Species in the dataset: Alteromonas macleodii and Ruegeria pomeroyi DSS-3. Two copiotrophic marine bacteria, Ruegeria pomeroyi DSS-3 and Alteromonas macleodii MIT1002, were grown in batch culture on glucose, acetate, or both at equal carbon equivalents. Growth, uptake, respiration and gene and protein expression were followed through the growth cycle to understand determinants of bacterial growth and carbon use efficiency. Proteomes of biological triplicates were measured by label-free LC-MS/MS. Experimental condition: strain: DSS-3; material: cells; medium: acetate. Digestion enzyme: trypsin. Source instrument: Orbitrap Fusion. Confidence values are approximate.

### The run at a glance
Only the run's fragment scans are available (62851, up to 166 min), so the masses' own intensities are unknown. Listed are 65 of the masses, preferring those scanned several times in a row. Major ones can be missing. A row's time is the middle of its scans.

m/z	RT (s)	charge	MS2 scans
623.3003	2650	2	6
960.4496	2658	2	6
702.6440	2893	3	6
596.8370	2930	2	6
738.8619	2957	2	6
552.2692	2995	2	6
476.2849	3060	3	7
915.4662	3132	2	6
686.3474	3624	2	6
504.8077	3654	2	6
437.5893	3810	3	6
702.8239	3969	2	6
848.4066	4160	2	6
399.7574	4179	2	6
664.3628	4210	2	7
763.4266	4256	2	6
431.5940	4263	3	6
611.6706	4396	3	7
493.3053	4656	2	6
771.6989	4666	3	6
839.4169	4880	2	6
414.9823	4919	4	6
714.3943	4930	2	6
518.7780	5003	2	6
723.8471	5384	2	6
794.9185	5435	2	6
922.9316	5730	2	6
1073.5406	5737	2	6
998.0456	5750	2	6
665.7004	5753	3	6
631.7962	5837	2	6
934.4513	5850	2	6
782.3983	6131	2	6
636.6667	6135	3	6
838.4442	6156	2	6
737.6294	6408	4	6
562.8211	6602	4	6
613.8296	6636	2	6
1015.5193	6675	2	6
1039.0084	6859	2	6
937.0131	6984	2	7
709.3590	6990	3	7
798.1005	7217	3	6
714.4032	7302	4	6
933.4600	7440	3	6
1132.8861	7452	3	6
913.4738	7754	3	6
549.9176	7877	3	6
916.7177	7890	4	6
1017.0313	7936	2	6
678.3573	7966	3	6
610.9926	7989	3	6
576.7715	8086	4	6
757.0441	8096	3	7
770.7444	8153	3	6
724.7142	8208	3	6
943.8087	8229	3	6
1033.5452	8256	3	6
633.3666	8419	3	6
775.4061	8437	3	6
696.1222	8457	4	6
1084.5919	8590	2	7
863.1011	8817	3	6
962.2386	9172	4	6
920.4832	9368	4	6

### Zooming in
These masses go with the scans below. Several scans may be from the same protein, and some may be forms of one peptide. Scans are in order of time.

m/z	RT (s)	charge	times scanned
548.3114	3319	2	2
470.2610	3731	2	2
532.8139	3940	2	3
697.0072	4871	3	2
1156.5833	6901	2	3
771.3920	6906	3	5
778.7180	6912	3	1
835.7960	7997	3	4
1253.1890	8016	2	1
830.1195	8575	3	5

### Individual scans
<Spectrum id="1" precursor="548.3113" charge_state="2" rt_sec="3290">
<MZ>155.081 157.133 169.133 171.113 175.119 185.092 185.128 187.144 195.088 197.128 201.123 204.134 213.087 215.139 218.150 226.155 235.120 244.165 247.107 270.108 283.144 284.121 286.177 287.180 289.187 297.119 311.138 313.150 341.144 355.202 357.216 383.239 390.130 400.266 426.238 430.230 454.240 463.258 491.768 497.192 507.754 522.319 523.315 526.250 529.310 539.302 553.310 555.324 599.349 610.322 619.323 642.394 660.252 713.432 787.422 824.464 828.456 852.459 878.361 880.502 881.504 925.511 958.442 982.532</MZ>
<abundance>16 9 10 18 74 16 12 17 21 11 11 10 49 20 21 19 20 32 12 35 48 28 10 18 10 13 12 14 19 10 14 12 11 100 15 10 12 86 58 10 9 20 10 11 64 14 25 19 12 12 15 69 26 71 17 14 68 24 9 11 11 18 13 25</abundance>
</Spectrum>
Interpretation: LGPDALEPKR
Match probability: 99%
Fragment matches: 155.081 int GP | 157.133 int AL-CO | 171.113 b2 | 175.119 y1 | 185.092 int PD-CO | 185.128 int AL | 213.087 int PD | 226.155 int PK | 270.108 int GPD | 284.121 int PDA | 341.144 int GPDA | 357.216 y6²⁺ | 383.239 y3-NH3 | 400.266 y3 | 463.258 y8²⁺ | 491.768 y9²⁺ | 526.250 int PDALE | 529.310 y4 | 539.302 parent-H2O²⁺ | 642.394 y5 | 713.432 y6 | 828.456 y7 | 925.511 y8 | 982.532 y9
Probably co-isolated: HGGMGGYFAAK, 2+, precursor 548.26. Ions: 195.088 b2 | 218.150 y2 | 289.187 y3 | 497.192 b6 | 660.252 b7 | 878.361 b9 | 958.442 y10

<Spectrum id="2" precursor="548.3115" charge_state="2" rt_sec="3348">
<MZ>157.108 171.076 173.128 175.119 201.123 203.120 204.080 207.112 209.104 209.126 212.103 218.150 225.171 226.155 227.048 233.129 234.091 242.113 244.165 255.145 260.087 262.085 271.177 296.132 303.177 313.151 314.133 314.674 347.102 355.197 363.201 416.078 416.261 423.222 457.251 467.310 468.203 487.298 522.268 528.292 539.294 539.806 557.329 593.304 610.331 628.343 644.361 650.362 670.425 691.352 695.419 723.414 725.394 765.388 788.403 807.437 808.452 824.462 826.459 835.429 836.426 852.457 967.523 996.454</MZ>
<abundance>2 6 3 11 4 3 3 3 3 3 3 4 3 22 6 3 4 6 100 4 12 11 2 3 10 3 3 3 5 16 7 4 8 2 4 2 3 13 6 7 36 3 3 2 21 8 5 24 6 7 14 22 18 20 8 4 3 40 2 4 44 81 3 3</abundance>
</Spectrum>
Interpretation: RLGPDALEPK
Match probability: 90%
Fragment matches: 226.155 y2-H2O | 244.165 y2 | 355.197 y3-H2O | 522.268 b5-NH3 | 539.294 b5 | 557.329 y5 | 593.304 b6-NH3 | 610.331 b6 | 695.419 a7 | 723.414 b7 | 824.462 a8 | 835.429 b8-NH3 | 852.457 b8
Probably co-isolated: TC[Carbamidomethyl]ADYAGALR, 2+, precursor 549.26. Ions: 175.119 y1 | 262.085 b2 | 416.261 y4 | 487.298 y5 | 650.362 y6 | 765.388 y7 | 836.426 y8 | 996.454 y9

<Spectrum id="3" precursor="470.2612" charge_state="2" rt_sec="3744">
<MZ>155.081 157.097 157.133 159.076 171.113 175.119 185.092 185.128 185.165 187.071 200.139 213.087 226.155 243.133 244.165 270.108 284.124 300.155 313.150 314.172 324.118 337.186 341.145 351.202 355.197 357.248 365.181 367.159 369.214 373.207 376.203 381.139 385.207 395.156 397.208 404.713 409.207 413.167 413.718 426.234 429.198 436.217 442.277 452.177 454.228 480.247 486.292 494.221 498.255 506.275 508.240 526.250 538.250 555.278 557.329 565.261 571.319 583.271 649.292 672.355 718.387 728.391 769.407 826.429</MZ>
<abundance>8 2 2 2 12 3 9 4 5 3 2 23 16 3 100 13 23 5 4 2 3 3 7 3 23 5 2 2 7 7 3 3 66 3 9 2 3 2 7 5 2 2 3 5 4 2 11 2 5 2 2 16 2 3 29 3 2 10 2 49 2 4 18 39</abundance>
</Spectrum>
Against scan 1, this peptide measures about 156.10 Da lighter. Recurring here: scan 1's b2. Moved by the same mass: scan 1's y3 to 244.165 (y2 here), y4 to 373.207 (y3 here), y5 to 486.292 (y4 here), y6 to 557.329 (y5 here), y7 to 672.355 (y6 here).
Interpretation: LGPDALEPK
Match probability: 99%
Fragment matches: 155.081 int GP | 157.133 int AL-CO | 159.076 int DA-CO | 171.113 b2 | 185.092 int PD-CO | 185.128 int AL | 187.071 int DA | 213.087 int PD | 226.155 y2-H2O | 243.133 int LE | 244.165 y2 | 270.108 int GPD | 284.124 int PDA | 300.155 int DAL | 314.172 int ALE | 341.145 int GPDA | 355.197 y3-H2O | 365.181 b4-H2O | 373.207 y3 | 376.203 y7-H2O²⁺ | 385.207 y7²⁺ | 397.208 int PDAL | 404.713 y8-H2O²⁺ | 413.718 y8²⁺ | 426.234 a5 | 429.198 int DALE | 436.217 b5-H2O | 454.228 b5 | 486.292 y4 | 526.250 int PDALE | 557.329 y5 | 672.355 y6 | 769.407 y7 | 826.429 y8

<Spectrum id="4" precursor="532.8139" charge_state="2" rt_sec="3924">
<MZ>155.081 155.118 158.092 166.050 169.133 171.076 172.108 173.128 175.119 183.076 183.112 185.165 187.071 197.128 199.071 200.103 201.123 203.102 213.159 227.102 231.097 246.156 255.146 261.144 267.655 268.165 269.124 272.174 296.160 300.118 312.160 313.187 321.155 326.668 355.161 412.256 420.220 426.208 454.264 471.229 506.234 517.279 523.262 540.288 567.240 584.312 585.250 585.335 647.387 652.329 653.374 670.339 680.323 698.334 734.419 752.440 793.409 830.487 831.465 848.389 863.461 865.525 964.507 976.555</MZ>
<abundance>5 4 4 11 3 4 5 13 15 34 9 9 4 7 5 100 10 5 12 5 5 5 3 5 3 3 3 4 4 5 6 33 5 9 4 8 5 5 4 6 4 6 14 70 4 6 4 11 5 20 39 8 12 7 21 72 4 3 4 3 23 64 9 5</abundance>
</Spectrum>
Interpretation: AQIVIPNGPR
Match probability: 99%
Fragment matches: 155.081 int GP | 158.092 y1-NH3 | 172.108 a2 | 175.119 y1 | 183.076 b2-NH3 | 185.165 int IV-CO | 200.103 b2 | 213.159 int IV | 255.146 y2-NH3 | 269.124 int PNG | 272.174 y2 | 296.160 b3-NH3 | 313.187 b3 | 412.256 b4 | 426.208 y4-NH3 | 523.262 y5-NH3 | 540.288 y5 | 653.374 y6 | 752.440 y7 | 865.525 y8 | 976.555 y9-NH3

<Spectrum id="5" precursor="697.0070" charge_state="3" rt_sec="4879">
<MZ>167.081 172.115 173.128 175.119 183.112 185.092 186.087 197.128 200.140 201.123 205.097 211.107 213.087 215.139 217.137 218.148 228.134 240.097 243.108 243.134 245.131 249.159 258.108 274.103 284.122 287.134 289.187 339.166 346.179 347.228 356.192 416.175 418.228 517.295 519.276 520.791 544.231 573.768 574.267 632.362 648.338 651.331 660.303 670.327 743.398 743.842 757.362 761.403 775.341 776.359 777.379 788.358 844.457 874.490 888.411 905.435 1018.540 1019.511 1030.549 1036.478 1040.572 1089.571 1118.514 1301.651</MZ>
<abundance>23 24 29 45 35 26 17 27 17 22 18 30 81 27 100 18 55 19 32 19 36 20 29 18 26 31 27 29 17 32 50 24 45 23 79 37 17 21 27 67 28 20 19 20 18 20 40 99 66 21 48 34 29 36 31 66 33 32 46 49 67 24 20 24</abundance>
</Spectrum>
Interpretation: MITGQEQPDAGSIEIGDTVK
Match probability: 99%
Fragment matches: 217.137 a2 | 245.131 b2 | 274.103 int GDT | 284.122 int PDA | 287.134 int TGQ | 346.179 b3 | 347.228 y3 | 416.175 int TGQE | 519.276 y5 | 632.362 y6 | 651.331 y13²⁺ | 660.303 b6 | 743.398 y7-H2O | 761.403 y7 | 788.358 b7 | 874.490 y8 | 1018.540 y10 | 1089.571 y11 | 1301.651 y13

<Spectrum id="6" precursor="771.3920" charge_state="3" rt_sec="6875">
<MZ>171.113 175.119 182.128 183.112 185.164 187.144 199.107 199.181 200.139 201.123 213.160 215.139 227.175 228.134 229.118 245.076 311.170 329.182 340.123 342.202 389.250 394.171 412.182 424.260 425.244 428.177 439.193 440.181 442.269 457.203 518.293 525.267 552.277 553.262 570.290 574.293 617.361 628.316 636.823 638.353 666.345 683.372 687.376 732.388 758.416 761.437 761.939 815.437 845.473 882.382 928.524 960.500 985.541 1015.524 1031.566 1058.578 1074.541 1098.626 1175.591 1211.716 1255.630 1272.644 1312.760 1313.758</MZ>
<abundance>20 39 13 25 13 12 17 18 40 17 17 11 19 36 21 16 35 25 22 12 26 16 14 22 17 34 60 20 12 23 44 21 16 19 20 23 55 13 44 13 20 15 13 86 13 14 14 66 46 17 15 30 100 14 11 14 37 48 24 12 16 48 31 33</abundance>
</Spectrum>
Interpretation: EGGNVLLLDEPTNDLDVETLR
Match probability: 50%
Other possibilities: EGGNVILLDEPTNDLDVETLR - 50%
Mass alone cannot separate the I and L versions.
Fragment matches (best match): 171.113 int PT-CO | 175.119 y1 | 185.164 int VL-CO | 187.144 int TL-CO | 199.107 int PT | 199.181 int LL-CO | 201.123 int LD-CO | 213.160 int VL | 215.139 int TL | 227.175 int LL | 229.118 int LD | 245.076 int DE | 340.123 b4-H2O | 342.202 int LLD | 389.250 y3 | 428.177 int PTND | 439.193 b5-H2O | 440.181 b5-NH3 | 457.203 b5 | 518.293 y4 | 552.277 b6-H2O | 553.262 b6-NH3 | 570.290 b6 | 617.361 y5 | 628.316 y11-NH3²⁺ | 636.823 y11²⁺ | 666.345 b7-NH3 | 683.372 b7 | 732.388 y6 | 845.473 y7 | 960.500 y8 | 1074.541 y9 | 1175.591 y10 | 1272.644 y11
Probably co-isolated: QVTILGLGALGEAAAR, 2+, precursor 770.44. Ions: 228.134 b2 | 329.182 b3 | 442.269 b4 | 574.293 y6 | 687.376 y7 | 758.416 y8 | 815.437 y9 | 928.524 y10 | 985.541 y11 | 1098.626 y12 | 1211.716 y13 | 1312.760 y14

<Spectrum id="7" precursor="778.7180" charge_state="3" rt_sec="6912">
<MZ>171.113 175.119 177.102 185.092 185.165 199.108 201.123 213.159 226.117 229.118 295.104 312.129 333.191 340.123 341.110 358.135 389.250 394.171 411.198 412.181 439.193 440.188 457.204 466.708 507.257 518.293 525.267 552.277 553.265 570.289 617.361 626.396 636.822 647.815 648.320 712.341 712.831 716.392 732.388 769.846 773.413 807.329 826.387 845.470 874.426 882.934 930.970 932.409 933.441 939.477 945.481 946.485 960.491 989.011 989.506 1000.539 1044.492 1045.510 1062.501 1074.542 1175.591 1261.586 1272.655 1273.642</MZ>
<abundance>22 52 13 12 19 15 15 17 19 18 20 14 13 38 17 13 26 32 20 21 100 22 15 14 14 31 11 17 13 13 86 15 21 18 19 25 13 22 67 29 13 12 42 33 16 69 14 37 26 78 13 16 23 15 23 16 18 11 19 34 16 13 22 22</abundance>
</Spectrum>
Interpretation: EGGNVLLLDEPTNDLDVETLR and a sodium ion in place of a proton (+21.982 Da), position not fixed by the fragments
Match probability: 55%
Other possibilities: EGGNVILLDEPTNDLDVETLR and a sodium ion in place of a proton (+21.982 Da), position not fixed by the fragments - 30%
Mass alone cannot separate the I and L versions.
Fragment matches (best match): 171.113 int PT-CO | 175.119 y1 | 185.165 int VL-CO | 199.108 int PT | 201.123 int LD-CO | 213.159 int VL | 229.118 int LD | 340.123 b4-H2O | 341.110 b4-NH3 | 358.135 b4 | 389.250 y3 | 439.193 b5-H2O | 457.204 b5 | 518.293 y4 | 552.277 b6-H2O | 553.265 b6-NH3 | 570.289 b6 | 617.361 y5 | 636.822 y11²⁺ | 712.341 y12²⁺ | 732.388 y6 | 769.846 y13²⁺ | 826.387 y14²⁺ | 845.470 y7 | 874.426 y15-NH3²⁺ | 882.934 y15²⁺ | 930.970 y16-NH3²⁺ | 939.477 y16²⁺ | 960.491 y8 | 989.011 y17²⁺ | 989.506 y17²⁺ isotope | 1044.492 b10-H2O | 1062.501 b10 | 1074.542 y9 | 1175.591 y10 | 1272.655 y11

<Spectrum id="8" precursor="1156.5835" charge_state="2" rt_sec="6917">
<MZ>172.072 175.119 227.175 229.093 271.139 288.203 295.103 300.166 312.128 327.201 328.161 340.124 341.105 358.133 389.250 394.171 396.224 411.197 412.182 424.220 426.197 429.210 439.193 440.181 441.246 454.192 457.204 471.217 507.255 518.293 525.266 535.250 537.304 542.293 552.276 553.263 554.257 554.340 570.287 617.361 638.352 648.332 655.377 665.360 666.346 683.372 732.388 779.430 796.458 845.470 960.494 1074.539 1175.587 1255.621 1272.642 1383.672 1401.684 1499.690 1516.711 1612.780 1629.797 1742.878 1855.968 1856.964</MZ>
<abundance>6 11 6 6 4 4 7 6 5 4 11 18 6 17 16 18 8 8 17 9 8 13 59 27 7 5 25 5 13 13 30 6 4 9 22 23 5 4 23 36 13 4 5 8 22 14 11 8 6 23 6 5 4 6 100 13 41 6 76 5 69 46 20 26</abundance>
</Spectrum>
Interpretation: EGGNVLLLDEPTNDLDVETLR
Match probability: 50%
Other possibilities: EGGNVILLDEPTNDLDVETLR - 50%
Mass alone cannot separate the I and L versions.
Fragment matches (best match): 172.072 int GN | 175.119 y1 | 227.175 int LL | 229.093 int GGN | 271.139 int GNV | 288.203 y2 | 327.201 int NVL | 328.161 int GGNV | 340.124 b4-H2O | 341.105 b4-NH3 | 358.133 b4 | 389.250 y3 | 429.210 a5 | 439.193 b5-H2O | 440.181 b5-NH3 | 457.204 b5 | 518.293 y4 | 542.293 a6 | 552.276 b6-H2O | 553.263 b6-NH3 | 570.287 b6 | 617.361 y5 | 655.377 a7 | 665.360 b7-H2O | 666.346 b7-NH3 | 683.372 b7 | 732.388 y6 | 779.430 b8-NH3 | 796.458 b8 | 845.470 y7 | 960.494 y8 | 1074.539 y9 | 1175.587 y10 | 1255.621 y11-NH3 | 1272.642 y11 | 1383.672 y12-H2O | 1401.684 y12 | 1499.690 y13-NH3 | 1516.711 y13 | 1612.780 y14-NH3 | 1629.797 y14 | 1742.878 y15 | 1855.968 y16 | 1856.964 y16 isotope

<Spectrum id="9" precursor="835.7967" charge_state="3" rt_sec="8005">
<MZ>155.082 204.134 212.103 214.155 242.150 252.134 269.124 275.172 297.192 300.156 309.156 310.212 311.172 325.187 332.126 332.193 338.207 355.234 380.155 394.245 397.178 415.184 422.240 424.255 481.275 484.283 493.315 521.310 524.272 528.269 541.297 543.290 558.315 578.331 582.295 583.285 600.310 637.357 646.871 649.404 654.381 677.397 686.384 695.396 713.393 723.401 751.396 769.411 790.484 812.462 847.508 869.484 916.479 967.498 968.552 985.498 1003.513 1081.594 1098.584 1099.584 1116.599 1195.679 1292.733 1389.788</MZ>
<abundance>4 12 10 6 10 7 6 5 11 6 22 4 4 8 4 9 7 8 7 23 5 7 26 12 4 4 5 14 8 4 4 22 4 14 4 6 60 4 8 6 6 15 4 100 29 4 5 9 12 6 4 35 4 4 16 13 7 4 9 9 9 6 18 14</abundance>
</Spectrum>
Interpretation: QLIEGLDFSLPPGGIVGVIGPNGAGK
Match probability: 99%
Fragment matches: 155.082 int PG | 204.134 y2 | 212.103 int PN | 214.155 a2 | 242.150 b2 | 252.134 int PPG | 269.124 int GPN | 275.172 y3 | 300.156 int IEG | 309.156 int PPGG | 325.187 int PGGI | 332.193 y4 | 338.207 b3-NH3 | 355.234 b3 | 415.184 int EGLD | 422.240 int PPGGI | 424.255 int PGGIV | 481.275 int PGGIVG | 521.310 int PPGGIV | 524.272 b5-NH3 | 541.297 b5 | 543.290 y6 | 583.285 y7-NH3 | 600.310 y7 | 637.357 b6-NH3 | 646.871 y15²⁺ | 654.381 b6 | 695.396 y16²⁺ | 713.393 y8 | 751.396 b7-H2O | 769.411 b7 | 812.462 y9 | 869.484 y10 | 916.479 b8 | 968.552 y11 | 985.498 b9-H2O | 1003.513 b9 | 1098.584 b10-H2O | 1099.584 b10-H2O isotope | 1116.599 b10 | 1195.679 y14 | 1292.733 y15 | 1389.788 y16

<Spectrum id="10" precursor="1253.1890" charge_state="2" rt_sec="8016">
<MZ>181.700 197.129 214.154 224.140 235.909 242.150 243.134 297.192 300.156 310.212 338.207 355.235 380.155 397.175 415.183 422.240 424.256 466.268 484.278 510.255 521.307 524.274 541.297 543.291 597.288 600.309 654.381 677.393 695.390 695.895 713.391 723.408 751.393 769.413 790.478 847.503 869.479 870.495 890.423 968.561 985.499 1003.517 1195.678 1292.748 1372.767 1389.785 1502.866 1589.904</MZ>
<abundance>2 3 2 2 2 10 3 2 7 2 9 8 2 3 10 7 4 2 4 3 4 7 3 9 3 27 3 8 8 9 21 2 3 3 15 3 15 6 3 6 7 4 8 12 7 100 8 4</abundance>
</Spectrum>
Same neutral mass as scan 9, in a different charge state and at about the same time. Recurring here: scan 9's y7, y8, y10, y11, y14, y15, y16 and y16²⁺.
Interpretation: QLIEGLDFSLPPGGIVGVIGPNGAGK
Match probability: 99%
Fragment matches: 214.154 a2 | 224.140 b2-H2O | 242.150 b2 | 243.134 int IE | 300.156 int IEG | 338.207 b3-NH3 | 355.235 b3 | 415.183 int EGLD | 422.240 int PPGGI | 424.256 int PGGIV | 466.268 b4-H2O | 484.278 b4 | 521.307 int PPGGIV | 524.274 b5-NH3 | 541.297 b5 | 543.291 y6 | 600.309 y7 | 654.381 b6 | 695.390 y16²⁺ | 695.895 y16²⁺ isotope | 713.391 y8 | 751.393 b7-H2O | 769.413 b7 | 869.479 y10 | 968.561 y11 | 985.499 b9-H2O | 1003.517 b9 | 1195.678 y14 | 1292.748 y15 | 1372.767 y16-NH3 | 1389.785 y16 | 1502.866 y17 | 1589.904 y18

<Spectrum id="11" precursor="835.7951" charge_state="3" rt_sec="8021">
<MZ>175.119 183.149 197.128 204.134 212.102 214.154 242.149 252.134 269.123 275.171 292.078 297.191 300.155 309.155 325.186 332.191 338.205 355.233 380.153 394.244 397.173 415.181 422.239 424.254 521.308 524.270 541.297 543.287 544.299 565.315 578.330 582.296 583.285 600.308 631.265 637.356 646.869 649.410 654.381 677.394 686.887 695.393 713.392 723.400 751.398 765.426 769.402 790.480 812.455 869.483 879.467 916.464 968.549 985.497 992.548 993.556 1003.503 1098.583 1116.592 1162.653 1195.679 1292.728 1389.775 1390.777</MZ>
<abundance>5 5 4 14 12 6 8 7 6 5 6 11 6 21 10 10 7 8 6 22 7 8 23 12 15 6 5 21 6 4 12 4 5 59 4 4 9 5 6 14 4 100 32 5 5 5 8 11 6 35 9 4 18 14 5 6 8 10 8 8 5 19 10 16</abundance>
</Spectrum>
The same neutral mass as scan 10, at another charge and at about the same time. The peaks in common include that scan's y7, y8, y10, y11, y14, y15, y16 and y16²⁺.
Interpretation: QLIEGLDFSLPPGGIVGVIGPNGAGK
Match probability: 99%
Fragment matches: 204.134 y2 | 212.102 int PN | 214.154 a2 | 242.149 b2 | 252.134 int PPG | 269.123 int GPN | 275.171 y3 | 300.155 int IEG | 309.155 int PPGG | 325.186 int PGGI | 332.191 y4 | 338.205 b3-NH3 | 355.233 b3 | 415.181 int EGLD | 422.239 int PPGGI | 424.254 int PGGIV | 521.308 int PPGGIV | 524.270 b5-NH3 | 541.297 b5 | 543.287 y6 | 583.285 y7-NH3 | 600.308 y7 | 637.356 b6-NH3 | 646.869 y15²⁺ | 654.381 b6 | 686.887 y16-NH3²⁺ | 695.393 y16²⁺ | 713.392 y8 | 751.398 b7-H2O | 769.402 b7 | 812.455 y9 | 869.483 y10 | 968.549 y11 | 985.497 b9-H2O | 1003.503 b9 | 1098.583 b10-H2O | 1116.592 b10 | 1195.679 y14 | 1292.728 y15 | 1389.775 y16 | 1390.777 y16 isotope
Probably co-isolated: MC[Carbamidomethyl]PIETPEGPNIGLINSLATFAR, 3+, precursor 834.42. Ions: 175.119 y1 | 292.078 b2 | 765.426 y7 | 879.467 y8 | 992.548 y9 | 1162.653 y11

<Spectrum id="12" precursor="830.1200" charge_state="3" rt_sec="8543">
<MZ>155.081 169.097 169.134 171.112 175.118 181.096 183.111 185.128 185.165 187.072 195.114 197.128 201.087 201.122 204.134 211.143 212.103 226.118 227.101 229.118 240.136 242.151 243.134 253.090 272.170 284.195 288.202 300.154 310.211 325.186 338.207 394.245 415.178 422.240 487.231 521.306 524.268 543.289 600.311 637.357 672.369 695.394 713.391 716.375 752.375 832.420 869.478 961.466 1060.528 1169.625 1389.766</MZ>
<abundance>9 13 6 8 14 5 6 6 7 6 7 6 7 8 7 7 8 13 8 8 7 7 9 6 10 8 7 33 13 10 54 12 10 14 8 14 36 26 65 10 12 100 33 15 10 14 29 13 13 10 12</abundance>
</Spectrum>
Relative to scan 10, this peptide measures about 17.03 Da lighter. Shared peaks include scan 10's y6, y7, y8, y10, y16 and y16²⁺. Moved by the same mass: scan 10's b3 to 338.207, b5 to 524.268, b6 to 637.357, b7 to 752.375.
Interpretation: [Gln->pyro-Glu]-QLIEGLDFSLPPGGIVGVIGPNGAGK
Match probability: 90%
Fragment matches: 155.081 int PG | 171.112 int GL | 183.111 int SL-H2O | 187.072 int EG | 195.114 int PP | 197.128 a2 | 201.122 int SL | 204.134 y2 | 211.143 int LP | 212.103 int PN | 229.118 int LD | 243.134 int IE | 300.154 int IEG | 310.211 a3 | 325.186 int PGGI | 338.207 b3 | 415.178 int EGLD | 422.240 int PPGGI | 521.306 int PPGGIV | 524.268 b5 | 543.289 y6 | 600.311 y7 | 637.357 b6 | 695.394 y16²⁺ | 713.391 y8 | 752.375 b7 | 869.478 y10 | 1389.766 y16

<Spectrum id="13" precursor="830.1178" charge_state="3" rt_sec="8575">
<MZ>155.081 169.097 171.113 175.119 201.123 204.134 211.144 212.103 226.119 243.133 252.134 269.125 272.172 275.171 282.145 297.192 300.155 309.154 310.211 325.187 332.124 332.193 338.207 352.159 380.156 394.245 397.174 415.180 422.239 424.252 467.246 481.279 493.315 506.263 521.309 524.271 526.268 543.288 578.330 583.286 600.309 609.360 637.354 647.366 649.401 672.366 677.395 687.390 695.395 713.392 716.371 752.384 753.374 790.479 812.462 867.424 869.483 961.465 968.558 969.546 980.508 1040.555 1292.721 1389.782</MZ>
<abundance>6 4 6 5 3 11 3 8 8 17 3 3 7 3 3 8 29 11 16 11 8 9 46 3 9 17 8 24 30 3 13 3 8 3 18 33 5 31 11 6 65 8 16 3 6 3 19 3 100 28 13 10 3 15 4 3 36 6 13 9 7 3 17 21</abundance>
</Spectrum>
The same precursor as scan 12. Shared peaks include that scan's b7, y2, y6, y7, y8, y10, y16 and y16²⁺.
Interpretation: [Gln->pyro-Glu]-QLIEGLDFSLPPGGIVGVIGPNGAGK
Match probability: 99%
Fragment matches: 155.081 int PG | 171.113 int GL | 201.123 int SL | 204.134 y2 | 211.144 int LP | 212.103 int PN | 243.133 int IE | 252.134 int PPG | 269.125 int GPN | 275.171 y3 | 282.145 int IEG-H2O | 300.155 int IEG | 309.154 int PPGG | 310.211 a3 | 325.187 int PGGI | 332.193 y4 | 338.207 b3 | 415.180 int EGLD | 422.239 int PPGGI | 424.252 int PGGIV | 467.246 b4 | 481.279 int PGGIVG | 506.263 b5-H2O | 521.309 int PPGGIV | 524.271 b5 | 543.288 y6 | 583.286 y7-NH3 | 600.309 y7 | 609.360 a6 | 637.354 b6 | 695.395 y16²⁺ | 713.392 y8 | 752.384 b7 | 812.462 y9 | 869.483 y10 | 968.558 y11 | 1292.721 y15 | 1389.782 y16

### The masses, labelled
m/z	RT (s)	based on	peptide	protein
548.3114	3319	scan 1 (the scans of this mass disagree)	LGPDALEPKR	ettA
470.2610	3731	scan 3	LGPDALEPK	ettA
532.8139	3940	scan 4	AQIVIPNGPR	ettA
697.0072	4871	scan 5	MITGQEQPDAGSIEIGDTVK	ettA
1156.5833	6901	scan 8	EGGNVLLLDEPTNDLDVETLR (I or L uncertain)	ettA
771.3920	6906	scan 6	EGGNVLLLDEPTNDLDVETLR (I or L uncertain)	ettA
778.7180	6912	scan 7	EGGNVLLLDEPTNDLDVETLR with a sodium ion in place of a proton (+21.982 Da); the site is not settled (I or L uncertain)	ettA
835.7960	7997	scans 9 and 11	QLIEGLDFSLPPGGIVGVIGPNGAGK	ettA
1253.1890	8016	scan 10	QLIEGLDFSLPPGGIVGVIGPNGAGK	ettA
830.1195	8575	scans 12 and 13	[Gln->pyro-Glu]-QLIEGLDFSLPPGGIVGVIGPNGAGK	ettA

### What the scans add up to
- Scans 1, 2, 3, 4, 5, 6, 7, 8, 9, 10, 11, 12 and 13: 7 peptides of Energy-dependent translational throttle protein EttA (ettA, Q5LW96). These scans cover residues 305-314, 333-358, 364-383, 457-477 and 533-543 of its 551 residues.